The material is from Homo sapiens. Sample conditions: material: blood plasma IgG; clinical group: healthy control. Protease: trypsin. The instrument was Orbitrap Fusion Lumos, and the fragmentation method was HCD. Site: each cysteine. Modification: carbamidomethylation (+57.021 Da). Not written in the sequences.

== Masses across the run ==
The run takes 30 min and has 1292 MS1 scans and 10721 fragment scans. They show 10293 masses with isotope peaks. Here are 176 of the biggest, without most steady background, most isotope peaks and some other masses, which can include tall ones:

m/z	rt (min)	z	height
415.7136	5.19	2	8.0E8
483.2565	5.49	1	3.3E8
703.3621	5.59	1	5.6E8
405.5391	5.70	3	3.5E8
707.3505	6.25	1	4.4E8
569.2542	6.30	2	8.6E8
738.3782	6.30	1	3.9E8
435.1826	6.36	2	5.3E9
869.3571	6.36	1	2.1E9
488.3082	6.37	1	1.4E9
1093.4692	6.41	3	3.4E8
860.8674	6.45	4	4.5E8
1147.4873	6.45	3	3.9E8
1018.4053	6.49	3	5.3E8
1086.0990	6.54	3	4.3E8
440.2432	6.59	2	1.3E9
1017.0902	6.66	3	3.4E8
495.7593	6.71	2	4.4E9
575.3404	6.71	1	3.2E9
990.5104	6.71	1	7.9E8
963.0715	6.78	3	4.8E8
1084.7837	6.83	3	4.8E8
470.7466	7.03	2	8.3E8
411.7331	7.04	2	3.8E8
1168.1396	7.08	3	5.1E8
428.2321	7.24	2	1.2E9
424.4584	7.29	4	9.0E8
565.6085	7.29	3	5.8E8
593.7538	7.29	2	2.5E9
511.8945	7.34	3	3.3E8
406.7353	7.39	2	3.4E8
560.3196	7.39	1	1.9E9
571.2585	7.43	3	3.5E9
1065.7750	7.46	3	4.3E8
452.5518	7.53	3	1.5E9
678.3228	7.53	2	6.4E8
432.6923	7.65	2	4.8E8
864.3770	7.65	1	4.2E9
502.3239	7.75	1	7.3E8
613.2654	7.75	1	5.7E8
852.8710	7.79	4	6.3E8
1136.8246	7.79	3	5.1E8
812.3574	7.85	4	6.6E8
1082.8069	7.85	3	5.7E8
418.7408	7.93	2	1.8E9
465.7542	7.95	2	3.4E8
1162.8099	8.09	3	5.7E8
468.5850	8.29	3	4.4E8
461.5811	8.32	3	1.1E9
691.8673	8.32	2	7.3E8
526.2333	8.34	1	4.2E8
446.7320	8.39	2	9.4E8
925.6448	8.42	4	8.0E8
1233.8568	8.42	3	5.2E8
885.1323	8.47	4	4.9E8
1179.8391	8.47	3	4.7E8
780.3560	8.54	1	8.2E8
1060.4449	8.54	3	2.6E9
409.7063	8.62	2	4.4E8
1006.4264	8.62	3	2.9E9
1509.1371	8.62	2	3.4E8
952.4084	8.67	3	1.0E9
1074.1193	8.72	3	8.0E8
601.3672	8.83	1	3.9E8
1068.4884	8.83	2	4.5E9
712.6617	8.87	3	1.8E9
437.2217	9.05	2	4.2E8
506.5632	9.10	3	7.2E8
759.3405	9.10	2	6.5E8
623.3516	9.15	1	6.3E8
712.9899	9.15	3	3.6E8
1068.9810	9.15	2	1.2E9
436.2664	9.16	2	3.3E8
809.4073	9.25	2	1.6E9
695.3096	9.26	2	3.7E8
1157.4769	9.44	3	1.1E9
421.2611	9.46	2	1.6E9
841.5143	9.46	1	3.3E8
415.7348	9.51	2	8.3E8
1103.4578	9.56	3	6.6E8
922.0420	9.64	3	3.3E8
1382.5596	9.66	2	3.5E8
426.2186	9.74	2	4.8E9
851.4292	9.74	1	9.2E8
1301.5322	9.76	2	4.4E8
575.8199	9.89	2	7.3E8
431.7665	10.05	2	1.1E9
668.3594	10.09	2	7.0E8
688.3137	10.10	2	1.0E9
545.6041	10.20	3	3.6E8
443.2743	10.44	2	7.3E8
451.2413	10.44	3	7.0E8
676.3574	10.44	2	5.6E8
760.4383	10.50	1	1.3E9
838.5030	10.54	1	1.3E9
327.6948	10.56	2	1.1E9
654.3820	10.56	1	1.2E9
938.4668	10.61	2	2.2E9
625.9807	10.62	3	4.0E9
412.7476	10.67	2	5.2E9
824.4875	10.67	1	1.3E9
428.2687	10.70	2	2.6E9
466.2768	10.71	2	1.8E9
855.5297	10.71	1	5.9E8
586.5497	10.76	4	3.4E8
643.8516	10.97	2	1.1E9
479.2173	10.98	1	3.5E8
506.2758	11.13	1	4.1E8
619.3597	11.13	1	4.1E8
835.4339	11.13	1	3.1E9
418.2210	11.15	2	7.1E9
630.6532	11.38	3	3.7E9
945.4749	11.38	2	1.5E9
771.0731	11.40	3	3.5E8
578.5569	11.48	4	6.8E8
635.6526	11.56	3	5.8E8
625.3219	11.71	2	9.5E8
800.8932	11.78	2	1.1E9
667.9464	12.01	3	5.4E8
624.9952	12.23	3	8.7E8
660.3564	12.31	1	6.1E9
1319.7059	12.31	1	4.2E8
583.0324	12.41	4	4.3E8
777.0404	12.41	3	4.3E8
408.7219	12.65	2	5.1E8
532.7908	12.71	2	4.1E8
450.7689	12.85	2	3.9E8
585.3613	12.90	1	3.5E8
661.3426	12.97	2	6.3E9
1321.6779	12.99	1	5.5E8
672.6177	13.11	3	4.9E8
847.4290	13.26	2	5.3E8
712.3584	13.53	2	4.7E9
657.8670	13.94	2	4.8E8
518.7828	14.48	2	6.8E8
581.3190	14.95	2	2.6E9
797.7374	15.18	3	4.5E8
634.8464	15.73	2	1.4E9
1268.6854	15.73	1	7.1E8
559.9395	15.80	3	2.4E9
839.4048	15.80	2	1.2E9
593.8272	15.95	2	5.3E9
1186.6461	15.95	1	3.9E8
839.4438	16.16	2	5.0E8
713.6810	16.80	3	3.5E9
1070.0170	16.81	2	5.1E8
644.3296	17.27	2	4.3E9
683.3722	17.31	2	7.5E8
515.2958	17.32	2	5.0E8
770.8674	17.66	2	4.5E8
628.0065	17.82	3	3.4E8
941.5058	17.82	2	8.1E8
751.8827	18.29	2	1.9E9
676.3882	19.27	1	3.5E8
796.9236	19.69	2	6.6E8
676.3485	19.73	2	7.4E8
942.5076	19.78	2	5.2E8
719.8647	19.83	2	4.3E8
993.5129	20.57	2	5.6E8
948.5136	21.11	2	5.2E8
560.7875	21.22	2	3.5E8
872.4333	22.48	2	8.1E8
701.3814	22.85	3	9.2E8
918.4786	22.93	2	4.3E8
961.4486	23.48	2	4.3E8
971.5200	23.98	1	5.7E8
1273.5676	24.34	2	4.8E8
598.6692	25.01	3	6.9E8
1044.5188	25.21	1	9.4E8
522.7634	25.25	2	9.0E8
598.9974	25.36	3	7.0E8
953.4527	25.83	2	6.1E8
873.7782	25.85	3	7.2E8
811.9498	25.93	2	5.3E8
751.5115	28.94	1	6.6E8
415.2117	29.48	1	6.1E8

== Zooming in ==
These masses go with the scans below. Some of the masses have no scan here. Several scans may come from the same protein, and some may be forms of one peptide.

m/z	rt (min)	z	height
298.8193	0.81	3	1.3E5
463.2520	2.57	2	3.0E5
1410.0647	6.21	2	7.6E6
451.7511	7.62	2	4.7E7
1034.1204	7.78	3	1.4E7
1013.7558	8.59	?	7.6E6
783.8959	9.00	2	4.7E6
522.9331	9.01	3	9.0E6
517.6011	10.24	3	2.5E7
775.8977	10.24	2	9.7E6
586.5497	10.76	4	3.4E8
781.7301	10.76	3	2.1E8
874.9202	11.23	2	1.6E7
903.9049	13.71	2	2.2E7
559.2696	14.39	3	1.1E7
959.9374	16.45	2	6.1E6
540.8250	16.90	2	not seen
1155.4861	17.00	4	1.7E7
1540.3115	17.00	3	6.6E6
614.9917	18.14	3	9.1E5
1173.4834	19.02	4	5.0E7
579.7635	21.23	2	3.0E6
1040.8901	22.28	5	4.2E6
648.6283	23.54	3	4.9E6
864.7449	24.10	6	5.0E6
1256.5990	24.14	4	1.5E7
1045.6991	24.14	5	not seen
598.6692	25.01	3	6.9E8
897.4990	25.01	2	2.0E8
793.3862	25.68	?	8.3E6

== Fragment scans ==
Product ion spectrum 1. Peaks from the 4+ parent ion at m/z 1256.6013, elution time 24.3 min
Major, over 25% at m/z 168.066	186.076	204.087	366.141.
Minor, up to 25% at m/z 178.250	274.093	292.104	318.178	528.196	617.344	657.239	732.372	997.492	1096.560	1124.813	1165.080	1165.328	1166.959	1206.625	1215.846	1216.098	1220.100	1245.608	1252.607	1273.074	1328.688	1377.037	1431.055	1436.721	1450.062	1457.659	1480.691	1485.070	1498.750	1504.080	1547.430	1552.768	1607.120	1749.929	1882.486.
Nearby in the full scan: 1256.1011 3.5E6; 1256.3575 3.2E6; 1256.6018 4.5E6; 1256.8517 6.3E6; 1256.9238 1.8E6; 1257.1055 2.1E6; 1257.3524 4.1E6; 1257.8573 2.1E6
Candidate sequences: not identified

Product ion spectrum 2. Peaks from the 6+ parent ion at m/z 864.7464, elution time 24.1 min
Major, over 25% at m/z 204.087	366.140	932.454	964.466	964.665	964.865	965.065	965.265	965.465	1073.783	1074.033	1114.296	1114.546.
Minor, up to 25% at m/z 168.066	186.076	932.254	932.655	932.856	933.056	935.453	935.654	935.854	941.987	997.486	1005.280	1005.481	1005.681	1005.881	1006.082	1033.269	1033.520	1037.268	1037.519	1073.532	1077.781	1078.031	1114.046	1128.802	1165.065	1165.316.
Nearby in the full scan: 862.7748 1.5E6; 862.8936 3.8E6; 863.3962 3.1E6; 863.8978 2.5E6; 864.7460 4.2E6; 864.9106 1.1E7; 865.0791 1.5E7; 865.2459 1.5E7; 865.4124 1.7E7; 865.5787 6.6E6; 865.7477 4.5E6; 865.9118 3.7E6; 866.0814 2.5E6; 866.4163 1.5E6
Candidate sequences: no reliable match

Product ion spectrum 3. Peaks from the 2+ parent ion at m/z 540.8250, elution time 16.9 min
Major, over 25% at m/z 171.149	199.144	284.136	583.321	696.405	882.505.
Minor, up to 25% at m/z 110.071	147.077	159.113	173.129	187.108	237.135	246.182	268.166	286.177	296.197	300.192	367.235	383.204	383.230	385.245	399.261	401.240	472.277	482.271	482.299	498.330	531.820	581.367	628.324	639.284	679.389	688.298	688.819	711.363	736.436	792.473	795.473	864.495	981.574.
Candidate sequences:
1) VVSVLTVVHQ, 0.99
Source protein: Immunoglobulin heavy constant gamma 2 (IGHG2, P01859)
Explained peaks:
y8	882.51
a2	171.15
b2	199.14
y2	284.14
y6	696.41
y5	583.32
b3-H2O	268.17
y3	383.20
b3	286.18
b4-H2O	367.24
internal VS-CO	159.11
y7	795.47
p-H2O++	531.82
internal VS	187.11
internal VH	237.14
imm. H	110.07
y4	482.27
internal VSVL	399.26
b4	385.25
y1	147.08
internal SVL	300.19
b6-H2O	581.37
b5	498.33
y9	981.57
y8-H2O	864.50
internal SVLT	401.24

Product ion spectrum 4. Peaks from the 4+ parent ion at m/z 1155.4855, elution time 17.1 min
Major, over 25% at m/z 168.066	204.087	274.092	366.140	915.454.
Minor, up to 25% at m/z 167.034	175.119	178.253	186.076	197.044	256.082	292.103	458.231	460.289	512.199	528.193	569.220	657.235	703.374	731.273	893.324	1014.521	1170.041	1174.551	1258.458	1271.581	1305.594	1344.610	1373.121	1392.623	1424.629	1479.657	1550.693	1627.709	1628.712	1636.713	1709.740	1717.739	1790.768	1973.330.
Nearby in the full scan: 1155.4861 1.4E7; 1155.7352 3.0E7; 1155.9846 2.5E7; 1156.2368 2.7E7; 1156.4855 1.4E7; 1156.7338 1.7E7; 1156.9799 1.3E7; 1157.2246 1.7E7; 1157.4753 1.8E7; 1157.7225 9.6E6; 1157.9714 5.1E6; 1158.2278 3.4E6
Candidate sequences:
1) GLTFQQNASSMCVPDQDTAIR plus an N-glycan near 2280 Da; its composition is open, 0.90
Source protein: Immunoglobulin heavy constant mu (IGHM, P01871) (or a close relative)
Explained peaks:
oxonium HexHexNAc	366.14
oxonium HexNAc	204.09
y8	915.45
oxonium HexNAc-2H2O	168.07
oxonium HexNAc-H2O	186.08
Y1++	1271.58
y10	1174.55
b15	1636.71
oxonium Hex2HexNAc	528.19
y6	703.37
y9	1014.52
Y2++	1373.12
y13	1479.66
Y0++	1170.04
y12	1392.62
Y1+Fuc++	1344.61
y4	460.29
oxonium HexHexNAcFuc	512.20
y11	1305.59
b13	1424.63
y8++	458.23
y1	175.12
y14	1550.69

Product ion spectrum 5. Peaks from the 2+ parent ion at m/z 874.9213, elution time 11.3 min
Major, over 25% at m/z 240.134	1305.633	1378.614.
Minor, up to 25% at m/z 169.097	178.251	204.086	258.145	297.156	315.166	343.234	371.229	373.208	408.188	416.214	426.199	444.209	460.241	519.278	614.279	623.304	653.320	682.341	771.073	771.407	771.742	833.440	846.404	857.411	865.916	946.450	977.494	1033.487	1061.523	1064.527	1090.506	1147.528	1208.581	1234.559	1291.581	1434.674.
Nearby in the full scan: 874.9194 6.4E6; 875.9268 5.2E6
Candidate sequences:
1) VSAISGSGGSTYYADSVK, 0.99
Source protein: Immunoglobulin heavy variable 3-23 (IGHV3-23, P01764)
Explained peaks:
y14	1378.61
b3-H2O	240.13
y13	1291.58
y11	1147.53
p-H2O++	865.92
a4	343.23
b3	258.15
y10	1090.51
y6	682.34
b2-H2O	169.10
y12	1234.56
y5	519.28
b4	371.23
y8	946.45
y9	1033.49

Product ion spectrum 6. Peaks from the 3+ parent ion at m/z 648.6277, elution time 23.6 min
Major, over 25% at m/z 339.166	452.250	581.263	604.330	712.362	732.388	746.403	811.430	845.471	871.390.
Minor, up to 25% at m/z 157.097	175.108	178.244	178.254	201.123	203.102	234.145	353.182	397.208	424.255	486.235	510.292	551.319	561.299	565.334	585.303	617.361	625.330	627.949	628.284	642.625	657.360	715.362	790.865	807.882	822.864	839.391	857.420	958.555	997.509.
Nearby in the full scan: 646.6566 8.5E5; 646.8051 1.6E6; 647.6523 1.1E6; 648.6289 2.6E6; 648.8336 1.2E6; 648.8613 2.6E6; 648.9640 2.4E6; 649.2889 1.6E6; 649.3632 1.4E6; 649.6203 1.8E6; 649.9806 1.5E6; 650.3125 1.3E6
Candidate sequences:
1) TTPPM(+15.99)LDSDGSFFLYSK and a sodium ion in place of a proton (+21.982 Da), position not fixed by the fragments, 0.35
Source protein: Immunoglobulin heavy constant gamma 2 (IGHG2, P01859) (or a close relative), if the peptide is right
Explained peaks:
y15++	871.39
y15+++	581.26
a2	175.11
b2	203.10
y15-CH4SO++	839.39
y14++	822.86
y2	234.15
b4	397.21
y5	657.36
y14-CH4SO++	790.87
p-H2O+++	642.63
y4	510.29

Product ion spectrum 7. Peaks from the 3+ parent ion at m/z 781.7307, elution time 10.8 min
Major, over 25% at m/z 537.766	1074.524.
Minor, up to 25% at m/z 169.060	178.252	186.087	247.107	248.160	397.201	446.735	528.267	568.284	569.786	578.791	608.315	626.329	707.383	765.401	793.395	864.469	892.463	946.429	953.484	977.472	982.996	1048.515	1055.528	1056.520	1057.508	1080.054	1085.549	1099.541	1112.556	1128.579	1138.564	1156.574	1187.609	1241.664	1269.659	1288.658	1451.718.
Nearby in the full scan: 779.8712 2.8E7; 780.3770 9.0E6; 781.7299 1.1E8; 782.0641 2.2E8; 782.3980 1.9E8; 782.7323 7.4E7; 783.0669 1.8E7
Candidate sequences:
1) GQPREPQVYTLPPSREEMTK, 0.98
Source protein: Immunoglobulin heavy constant gamma 2 (IGHG2, P01859) (or a close relative)
Explained peaks:
y9	1074.52
y9++	537.77
y8	977.47
b7	793.40
b8	892.46
b11	1269.66
a11	1241.66
b10-H2O	1138.56
a8	864.47
b10	1156.57
y9-H2O	1056.52
y11	1288.66
y9-NH3	1057.51
y10	1187.61
b10-H2O++	569.79
internal PREPQ	608.32
b10++	578.79
b9	1055.53
b2	186.09
b8++	446.74
b17++	983.00
a10	1128.58
y12	1451.72
internal PREPQV	707.38
b18++	1048.52
b9++	528.27
y2	248.16
b2-NH3	169.06
b11-H2O++	626.33
a7	765.40
b5	568.28
b7++	397.20

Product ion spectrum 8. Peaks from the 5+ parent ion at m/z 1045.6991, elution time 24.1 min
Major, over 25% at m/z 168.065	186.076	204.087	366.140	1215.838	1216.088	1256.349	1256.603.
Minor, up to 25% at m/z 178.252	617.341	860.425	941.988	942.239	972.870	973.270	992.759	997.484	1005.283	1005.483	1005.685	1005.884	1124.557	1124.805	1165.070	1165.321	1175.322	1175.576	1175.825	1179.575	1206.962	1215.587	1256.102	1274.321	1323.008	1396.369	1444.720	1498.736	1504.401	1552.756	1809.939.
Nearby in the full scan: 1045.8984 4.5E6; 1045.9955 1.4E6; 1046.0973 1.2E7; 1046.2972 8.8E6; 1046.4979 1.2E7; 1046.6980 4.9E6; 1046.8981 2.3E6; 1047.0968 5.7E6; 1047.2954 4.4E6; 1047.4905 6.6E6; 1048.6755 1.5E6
Candidate sequences: none found

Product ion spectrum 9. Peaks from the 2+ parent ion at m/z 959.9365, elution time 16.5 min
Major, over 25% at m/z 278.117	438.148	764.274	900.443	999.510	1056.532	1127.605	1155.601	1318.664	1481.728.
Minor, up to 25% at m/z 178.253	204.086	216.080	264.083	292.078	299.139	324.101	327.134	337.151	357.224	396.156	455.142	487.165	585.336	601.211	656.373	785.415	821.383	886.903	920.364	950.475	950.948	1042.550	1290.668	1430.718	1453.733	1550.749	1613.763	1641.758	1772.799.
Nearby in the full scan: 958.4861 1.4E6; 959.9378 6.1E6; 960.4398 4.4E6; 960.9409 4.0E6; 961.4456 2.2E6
Candidate sequences:
1) ISRVEAEDVGVYYCMQ, 0.99
Source protein: Immunoglobulin kappa variable 2-30 (IGKV2-30, P06310) (or a close relative)
Explained peaks:
b11	1155.60
b12	1318.66
b8	900.44
a11	1127.61
b13	1481.73
b9	999.51
b10	1056.53
y2	278.12
y5	764.27
y3	438.15
a12	1290.67
b14	1641.76
y4	601.21
a13	1453.73
internal YYC	487.17
y7	920.36
b7	785.42
internal CM	292.08
internal YC	324.10
b5	585.34
internal CM-CO	264.08
b15	1772.80
a14	1613.76
internal YY-CO	299.14
b15++	886.90
b14++	821.38
internal YCM	455.14
b6	656.37
internal YY	327.13
b3	357.22

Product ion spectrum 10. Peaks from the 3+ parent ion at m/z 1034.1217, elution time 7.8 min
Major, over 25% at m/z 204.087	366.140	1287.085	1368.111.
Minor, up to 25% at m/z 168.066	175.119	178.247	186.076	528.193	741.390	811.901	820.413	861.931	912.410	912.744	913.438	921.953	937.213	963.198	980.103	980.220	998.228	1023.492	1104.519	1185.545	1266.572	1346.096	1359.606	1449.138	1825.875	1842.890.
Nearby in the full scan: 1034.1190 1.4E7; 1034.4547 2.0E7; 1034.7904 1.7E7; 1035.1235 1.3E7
Candidate sequences: unknown

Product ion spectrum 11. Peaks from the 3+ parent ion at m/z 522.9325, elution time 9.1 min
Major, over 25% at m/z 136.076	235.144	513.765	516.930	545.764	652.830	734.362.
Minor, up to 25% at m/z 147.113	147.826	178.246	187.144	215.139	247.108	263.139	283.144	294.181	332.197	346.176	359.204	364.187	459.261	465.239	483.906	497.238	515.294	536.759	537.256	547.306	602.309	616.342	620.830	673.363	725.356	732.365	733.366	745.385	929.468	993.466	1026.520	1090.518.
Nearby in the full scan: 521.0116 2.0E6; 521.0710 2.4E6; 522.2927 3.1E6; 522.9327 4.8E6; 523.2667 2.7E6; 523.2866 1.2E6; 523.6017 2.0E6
Candidate sequences:
1) VYTLPPSREEM(+15.99)TK, 0.98
Source protein: Immunoglobulin heavy constant gamma 2 (IGHG2, P01859) (or a close relative)
Explained peaks:
y11++	652.83
y9++	545.76
a2	235.14
p-H2O+++	516.93
imm. Y	136.08
y12++	734.36
b9-NH3++	513.77
b2	263.14
internal TL-CO	187.14
y9	1090.52
b9-NH3	1026.52
y10++	602.31
y8-CH4SO	929.47
y8	993.47
b3	364.19
y12-H2O++	725.36
y1	147.11
y11-CH4SO++	620.83
y8++	497.24
b3-H2O	346.18
internal TL	215.14
y9-NH3++	537.26
y9-H2O++	536.76
b4-H2O	459.26
y8-CH4SO++	465.24
y6-CH4SO	745.39

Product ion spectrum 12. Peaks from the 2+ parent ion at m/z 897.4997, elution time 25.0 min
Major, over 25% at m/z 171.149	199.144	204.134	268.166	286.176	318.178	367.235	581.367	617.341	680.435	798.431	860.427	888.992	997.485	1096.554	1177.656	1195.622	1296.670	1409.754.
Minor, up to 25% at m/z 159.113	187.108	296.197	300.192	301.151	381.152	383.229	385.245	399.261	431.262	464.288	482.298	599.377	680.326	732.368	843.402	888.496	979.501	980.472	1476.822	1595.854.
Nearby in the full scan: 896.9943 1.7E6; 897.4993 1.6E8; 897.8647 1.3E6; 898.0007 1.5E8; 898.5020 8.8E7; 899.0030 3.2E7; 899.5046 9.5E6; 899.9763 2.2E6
Compared with scan 3, this peptide measures about 713.35 Da heavier. Recurring here: that scan's b2, b3 and b4. Moved by the same mass: that scan's y1 to 860.43 (y7 here), y2 to 997.49 (y8 here), y3 to 1096.55 (y9 here), y4 to 1195.62 (y10 here), y5 to 1296.67 (y11 here).
Candidate sequences:
1) VVSVLTVVHQDWLNGK, 0.99
Source protein: Immunoglobulin heavy constant gamma 2 (IGHG2, P01859)
Explained peaks:
y8	997.49
b3-H2O	268.17
y9	1096.55
y11	1296.67
a2	171.15
b3	286.18
b2	199.14
y3	318.18
y12	1409.75
b4-H2O	367.24
y10	1195.62
y5	617.34
y2	204.13
y14++	798.43
p-NH3++	888.99
y7	860.43
b6-H2O	581.37
b7-H2O	680.44
b11	1177.66
y6	732.37
internal HQD	381.15
y2-NH3	187.11
y14	1595.85
y4	431.26
internal VSVL	399.26
b4	385.25
internal SVL	300.19
y7-NH3	843.40
b13	1476.82
y3-NH3	301.15
p-H2O++	888.50
b6	599.38

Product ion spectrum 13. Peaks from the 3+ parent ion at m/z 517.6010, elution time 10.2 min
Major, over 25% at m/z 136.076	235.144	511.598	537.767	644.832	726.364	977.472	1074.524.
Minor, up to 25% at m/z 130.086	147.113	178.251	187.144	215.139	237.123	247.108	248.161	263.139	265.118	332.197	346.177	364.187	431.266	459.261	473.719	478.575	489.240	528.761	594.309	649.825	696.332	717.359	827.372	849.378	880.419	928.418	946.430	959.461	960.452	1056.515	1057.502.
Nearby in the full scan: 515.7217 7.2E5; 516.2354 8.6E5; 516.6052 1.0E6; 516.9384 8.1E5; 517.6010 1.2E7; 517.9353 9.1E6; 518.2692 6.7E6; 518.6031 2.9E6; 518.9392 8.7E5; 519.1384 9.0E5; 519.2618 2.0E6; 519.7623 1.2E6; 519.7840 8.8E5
Against scan 11, this peptide measures about 15.99 Da lighter. Recurring here: that scan's b2, b3 and y1. Shifted by that mass, divided by the ion's charge: that scan's y8 to 977.47, y8++ to 489.24, y9 to 1074.52, y9++ to 537.77, y10++ to 594.31.
Candidate sequences:
1) VYTLPPSREEMTK, 0.99
Source protein: Immunoglobulin heavy constant gamma 2 (IGHG2, P01859) (or a close relative)
Explained peaks:
y9++	537.77
y11++	644.83
a2	235.14
p-H2O+++	511.60
y9	1074.52
imm. Y	136.08
y8	977.47
y12++	726.36
b2	263.14
internal TL-CO	187.14
y10++	594.31
y8++	489.24
b3	364.19
y12-H2O++	717.36
y9-H2O++	528.76
b3-H2O	346.18
internal YT-H2O	247.11
y1	147.11
internal TL	215.14
y2	248.16
internal PPSREE	696.33
internal YT	265.12
y8-H2O	959.46
b4-H2O	459.26
y8-NH3	960.45
y9-NH3	1057.50
y9-H2O	1056.52
internal YT-CO	237.12
y1-NH3	130.09
y7	880.42

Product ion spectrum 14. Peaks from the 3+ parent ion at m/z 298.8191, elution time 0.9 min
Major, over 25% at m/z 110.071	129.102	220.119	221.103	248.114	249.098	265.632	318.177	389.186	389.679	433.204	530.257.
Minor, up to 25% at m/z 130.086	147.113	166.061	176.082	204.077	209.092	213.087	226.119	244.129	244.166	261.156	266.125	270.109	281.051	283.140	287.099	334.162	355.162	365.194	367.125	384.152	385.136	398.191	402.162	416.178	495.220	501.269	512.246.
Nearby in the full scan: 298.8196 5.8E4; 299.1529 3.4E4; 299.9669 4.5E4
Candidate sequences:
1) VQHPN(+0.98)GNK, 0.99
Source protein: Immunoglobulin heavy constant mu (IGHM, P01871) (or a close relative)
Explained peaks:
y5	530.26
y7-NH3++	389.68
imm. H	110.07
y1-H2O	129.10
y3	318.18
y4	433.20
y5++	265.63
y1	147.11
b3	365.19
y1-NH3	130.09
internal PN(+0.98)GN	384.15
y7++	398.19
internal PN(+0.98)G	270.11
y6++	334.16
y2	261.16
y4-NH3	416.18
y2-NH3	244.13
internal N(+0.98)GN	287.10

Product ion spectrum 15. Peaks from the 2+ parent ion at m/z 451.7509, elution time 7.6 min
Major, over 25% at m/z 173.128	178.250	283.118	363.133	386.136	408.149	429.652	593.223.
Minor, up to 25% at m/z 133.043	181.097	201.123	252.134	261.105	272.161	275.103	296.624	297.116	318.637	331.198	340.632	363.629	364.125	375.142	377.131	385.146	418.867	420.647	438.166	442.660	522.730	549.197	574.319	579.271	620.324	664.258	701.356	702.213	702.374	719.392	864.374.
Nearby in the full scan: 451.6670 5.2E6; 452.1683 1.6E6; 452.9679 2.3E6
Candidate sequences:
1) SLQSGVPSK, 0.45
Source protein: Immunoglobulin kappa variable 1-16 (IGKV1-16, P04430), if the peptide is right
Explained peaks:
a2	173.13
b2	201.12
y3	331.20
y6	574.32
y7	702.37

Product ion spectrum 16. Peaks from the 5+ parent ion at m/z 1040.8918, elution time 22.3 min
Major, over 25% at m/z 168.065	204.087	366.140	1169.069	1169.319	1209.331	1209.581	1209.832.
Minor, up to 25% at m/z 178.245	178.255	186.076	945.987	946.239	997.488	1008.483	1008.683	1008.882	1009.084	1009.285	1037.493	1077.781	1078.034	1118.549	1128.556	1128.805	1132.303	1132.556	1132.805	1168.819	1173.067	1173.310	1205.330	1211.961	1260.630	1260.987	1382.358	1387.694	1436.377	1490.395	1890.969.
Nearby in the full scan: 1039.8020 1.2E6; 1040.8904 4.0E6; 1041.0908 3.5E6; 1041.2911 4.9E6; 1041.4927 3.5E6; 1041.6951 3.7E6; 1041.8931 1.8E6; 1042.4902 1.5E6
Candidate sequences: no confident match

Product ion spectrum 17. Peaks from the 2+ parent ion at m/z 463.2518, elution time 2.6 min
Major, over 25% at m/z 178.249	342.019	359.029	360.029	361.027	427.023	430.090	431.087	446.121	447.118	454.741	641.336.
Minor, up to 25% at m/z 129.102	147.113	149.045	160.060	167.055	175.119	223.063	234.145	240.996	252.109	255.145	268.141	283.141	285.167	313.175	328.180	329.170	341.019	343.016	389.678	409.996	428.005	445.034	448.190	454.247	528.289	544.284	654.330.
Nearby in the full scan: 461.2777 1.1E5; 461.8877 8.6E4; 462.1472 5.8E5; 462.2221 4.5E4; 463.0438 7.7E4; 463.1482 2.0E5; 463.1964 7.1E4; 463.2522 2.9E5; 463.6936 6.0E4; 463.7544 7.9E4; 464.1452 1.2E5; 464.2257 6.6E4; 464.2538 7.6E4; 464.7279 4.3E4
Candidate sequences:
1) QRPGQSPR, 0.80
Source protein: Immunoglobulin kappa variable 2-30 (IGKV2-30, P06310) (or a close relative), if the peptide is right
Explained peaks:
y6	641.34
p-NH3++	454.74
b2-NH3	268.14
p-H2O++	454.25
b2	285.17
y2-NH3	255.15
y1	175.12
b6	654.33
y5	544.28

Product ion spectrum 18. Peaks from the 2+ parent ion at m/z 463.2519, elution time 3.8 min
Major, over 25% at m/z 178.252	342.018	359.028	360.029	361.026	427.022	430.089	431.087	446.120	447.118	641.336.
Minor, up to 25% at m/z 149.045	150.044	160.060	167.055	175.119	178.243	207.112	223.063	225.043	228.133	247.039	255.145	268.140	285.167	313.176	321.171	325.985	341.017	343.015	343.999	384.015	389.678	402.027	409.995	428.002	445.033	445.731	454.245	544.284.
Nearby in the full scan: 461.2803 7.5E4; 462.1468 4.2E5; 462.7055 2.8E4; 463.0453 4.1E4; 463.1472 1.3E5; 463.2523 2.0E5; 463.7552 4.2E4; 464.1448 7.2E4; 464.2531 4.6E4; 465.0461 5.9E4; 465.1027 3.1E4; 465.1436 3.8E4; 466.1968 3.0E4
Candidate sequences:
1) QRPGQSPR, 0.45
Source protein: Immunoglobulin kappa variable 2-30 (IGKV2-30, P06310) (or a close relative), if the peptide is right
Explained peaks:
y6	641.34
b2-NH3	268.14
p-H2O++	454.25
b2	285.17
y2-NH3	255.15
y6++	321.17
y1	175.12
y5	544.28

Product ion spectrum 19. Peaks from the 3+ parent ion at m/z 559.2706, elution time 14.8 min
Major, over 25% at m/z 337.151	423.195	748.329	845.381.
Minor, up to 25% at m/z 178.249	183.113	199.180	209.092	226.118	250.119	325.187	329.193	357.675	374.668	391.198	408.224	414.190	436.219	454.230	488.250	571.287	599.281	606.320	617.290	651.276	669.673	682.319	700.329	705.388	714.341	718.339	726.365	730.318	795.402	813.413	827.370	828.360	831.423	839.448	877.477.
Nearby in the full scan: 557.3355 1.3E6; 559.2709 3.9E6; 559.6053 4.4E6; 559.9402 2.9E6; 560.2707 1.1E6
Candidate sequences:
1) EPQVYTLPPSREEM, 0.90
Source protein: Immunoglobulin heavy constant gamma 2 (IGHG2, P01859) (or a close relative)
Explained peaks:
y7++	423.20
y6	748.33
y7	845.38
b3-H2O	337.15
b6-H2O	700.33
b7	831.42
b6	718.34
b7-H2O	813.41
b4-H2O	436.22
b5	617.29
internal PQV	325.19
internal PQ	226.12
b5-H2O	599.28
y5	651.28
y6++	374.67
b2-H2O	209.09
internal PQVY	488.25
y7-NH3	828.36
b4	454.23
y7-H2O	827.37
y6-H2O	730.32
y7-H2O++	414.19
internal QVY	391.20

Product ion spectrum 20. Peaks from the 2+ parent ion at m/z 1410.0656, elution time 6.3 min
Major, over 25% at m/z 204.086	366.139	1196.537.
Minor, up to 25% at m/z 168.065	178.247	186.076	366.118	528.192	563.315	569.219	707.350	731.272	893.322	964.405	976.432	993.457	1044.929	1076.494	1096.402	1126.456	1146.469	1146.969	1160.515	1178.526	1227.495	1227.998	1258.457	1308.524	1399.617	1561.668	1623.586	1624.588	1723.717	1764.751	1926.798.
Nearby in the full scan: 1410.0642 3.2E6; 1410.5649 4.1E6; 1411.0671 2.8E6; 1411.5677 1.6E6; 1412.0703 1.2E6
Candidate sequences: none found

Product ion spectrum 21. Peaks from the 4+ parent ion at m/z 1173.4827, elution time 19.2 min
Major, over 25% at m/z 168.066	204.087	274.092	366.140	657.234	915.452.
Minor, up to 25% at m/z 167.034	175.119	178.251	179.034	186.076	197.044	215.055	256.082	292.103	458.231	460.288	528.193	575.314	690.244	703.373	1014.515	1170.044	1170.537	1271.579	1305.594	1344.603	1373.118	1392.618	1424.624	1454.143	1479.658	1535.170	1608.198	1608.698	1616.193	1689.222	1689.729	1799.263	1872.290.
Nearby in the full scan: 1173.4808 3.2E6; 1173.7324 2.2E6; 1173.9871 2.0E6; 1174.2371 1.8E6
Candidate sequences:
1) GLTFQQN(+2350.83)ASSMCVPDQDTAIR picked at isotope +1, 0.90
Source protein: Immunoglobulin heavy constant mu (IGHM, P01871) (or a close relative)
Explained peaks:
oxonium HexHexNAc	366.14
oxonium HexNAc	204.09
oxonium NeuAc-H2O	274.09
oxonium HexHexNAcNeuAc	657.23
y8	915.45
oxonium HexNAc-2H2O	168.07
oxonium NeuAc	292.10
oxonium HexNAc-H2O	186.08
Y1++	1271.58
oxonium Hex2HexNAc	528.19
Y4++	1535.17
Y5++	1616.19
Y0++ iso1	1170.54
y6	703.37
y13	1479.66
Y1+Fuc++	1344.60
y9	1014.52
y4	460.29
Y3++	1454.14
Y0++	1170.04
y11	1305.59
Y2++	1373.12
y12	1392.62
y1	175.12
y8++	458.23
b13	1424.62
y5	575.31

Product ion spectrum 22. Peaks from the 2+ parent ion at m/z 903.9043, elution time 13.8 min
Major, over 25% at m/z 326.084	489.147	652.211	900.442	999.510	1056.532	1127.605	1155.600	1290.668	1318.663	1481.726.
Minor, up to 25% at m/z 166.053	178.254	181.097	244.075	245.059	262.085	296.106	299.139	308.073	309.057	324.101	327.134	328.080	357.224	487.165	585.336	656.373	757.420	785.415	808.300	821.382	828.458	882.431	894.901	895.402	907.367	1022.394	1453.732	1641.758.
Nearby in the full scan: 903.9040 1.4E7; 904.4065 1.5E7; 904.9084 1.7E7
Relative to scan 9, the neutral mass is about 112.06 Da lighter. The peaks in common include scan 9's b8, b9, b10, b11, b12, b13, b14 and b14++. Moved by the same mass: that scan's y2 to 166.05 (y1 here), y3 to 326.08 (y2 here), y4 to 489.15 (y3 here), y5 to 652.21 (y4 here), y7 to 808.30 (y6 here).
Candidate sequences:
1) ISRVEAEDVGVYYCM(+15.99), 0.99
Source protein: Immunoglobulin kappa variable 2-30 (IGKV2-30, P06310) (or a close relative)
Explained peaks:
b11	1155.60
y2	326.08
b12	1318.66
b8	900.44
y4	652.21
a11	1127.61
b13	1481.73
y3	489.15
b9	999.51
b10	1056.53
a12	1290.67
a13	1453.73
internal YC	324.10
y6	808.30
b7	785.42
y2-H2O	308.07
y1	166.05
b5	585.34
b14	1641.76
internal YYC	487.17
y2-CH4SO	262.09
internal YY-CO	299.14
b3	357.22
p-H2O++ iso1	895.40
b6	656.37
y7	907.37
y8	1022.39
p-H2O++	894.90
b14++	821.38
internal YY	327.13
internal YC-CO	296.11
b8-H2O	882.43
a7	757.42

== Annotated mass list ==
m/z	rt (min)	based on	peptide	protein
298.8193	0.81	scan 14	VQHPN(+0.98)GNK	IGHM (or a close relative)
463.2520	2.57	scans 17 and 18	QRPGQSPR (uncertain)	IGKV2-30 (or a close relative), if the peptide is right
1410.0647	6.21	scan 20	unknown	-
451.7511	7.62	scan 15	SLQSGVPSK (only a guess)	IGKV1-16, if the peptide is right
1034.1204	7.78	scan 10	unknown	-
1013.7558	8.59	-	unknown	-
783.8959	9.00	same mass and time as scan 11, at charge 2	VYTLPPSREEM(+15.99)TK	IGHG2 (or a close relative)
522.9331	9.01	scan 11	VYTLPPSREEM(+15.99)TK	IGHG2 (or a close relative)
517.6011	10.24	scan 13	VYTLPPSREEMTK	IGHG2 (or a close relative)
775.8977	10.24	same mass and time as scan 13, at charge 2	VYTLPPSREEMTK	IGHG2 (or a close relative)
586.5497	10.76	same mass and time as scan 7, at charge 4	GQPREPQVYTLPPSREEMTK	IGHG2 (or a close relative)
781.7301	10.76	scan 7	GQPREPQVYTLPPSREEMTK	IGHG2 (or a close relative)
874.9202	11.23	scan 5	VSAISGSGGSTYYADSVK	IGHV3-23
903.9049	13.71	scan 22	ISRVEAEDVGVYYCM(+15.99)	IGKV2-30 (or a close relative)
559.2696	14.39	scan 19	EPQVYTLPPSREEM	IGHG2 (or a close relative)
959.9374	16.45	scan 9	ISRVEAEDVGVYYCMQ	IGKV2-30 (or a close relative)
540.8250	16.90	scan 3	VVSVLTVVHQ	IGHG2
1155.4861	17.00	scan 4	GLTFQQNASSMCVPDQDTAIR carrying about 2280 Da of N-glycan of unsettled composition	IGHM (or a close relative)
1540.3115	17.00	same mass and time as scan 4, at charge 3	GLTFQQNASSMCVPDQDTAIR, glycosylated (about 2280 Da of glycan, composition uncertain)	IGHM (or a close relative)
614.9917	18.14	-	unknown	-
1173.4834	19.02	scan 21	GLTFQQN(+2350.83)ASSMCVPDQDTAIR picked at isotope +1	IGHM (or a close relative)
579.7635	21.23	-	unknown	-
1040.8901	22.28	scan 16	unknown	-
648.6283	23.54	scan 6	TTPPM(+15.99)LDSDGSFFLYSK and a sodium ion in place of a proton (+21.982 Da), position not fixed by the fragments (only a guess)	IGHG2 (or a close relative), if the peptide is right
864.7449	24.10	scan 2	unknown	-
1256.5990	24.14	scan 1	unknown	-
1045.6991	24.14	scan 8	unknown	-
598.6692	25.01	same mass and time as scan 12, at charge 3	VVSVLTVVHQDWLNGK	IGHG2
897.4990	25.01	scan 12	VVSVLTVVHQDWLNGK	IGHG2
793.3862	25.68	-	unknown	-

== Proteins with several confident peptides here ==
- Scans 3, 7, 11, 12, 13 and 19: 5 peptides of Immunoglobulin heavy constant gamma 2 (IGHG2, P01859). These scans cover residues 181-196 and 220-239 of its 395 residues. 3 of the peptides could also come from a close relative. Scan 6 may belong here too.
- Scans 4, 14 and 21: 2 peptides of Immunoglobulin heavy constant mu (IGHM, P01871). These scans cover residues 90-97 and 203-223 of its 474 residues. Each could also come from a close relative.
- Scans 9 and 22: 2 peptides of Immunoglobulin kappa variable 2-30 (IGKV2-30, P06310). These scans cover residues 100-115 of its 120 residues. Each could also come from a close relative. Scans 17 and 18 may belong here too.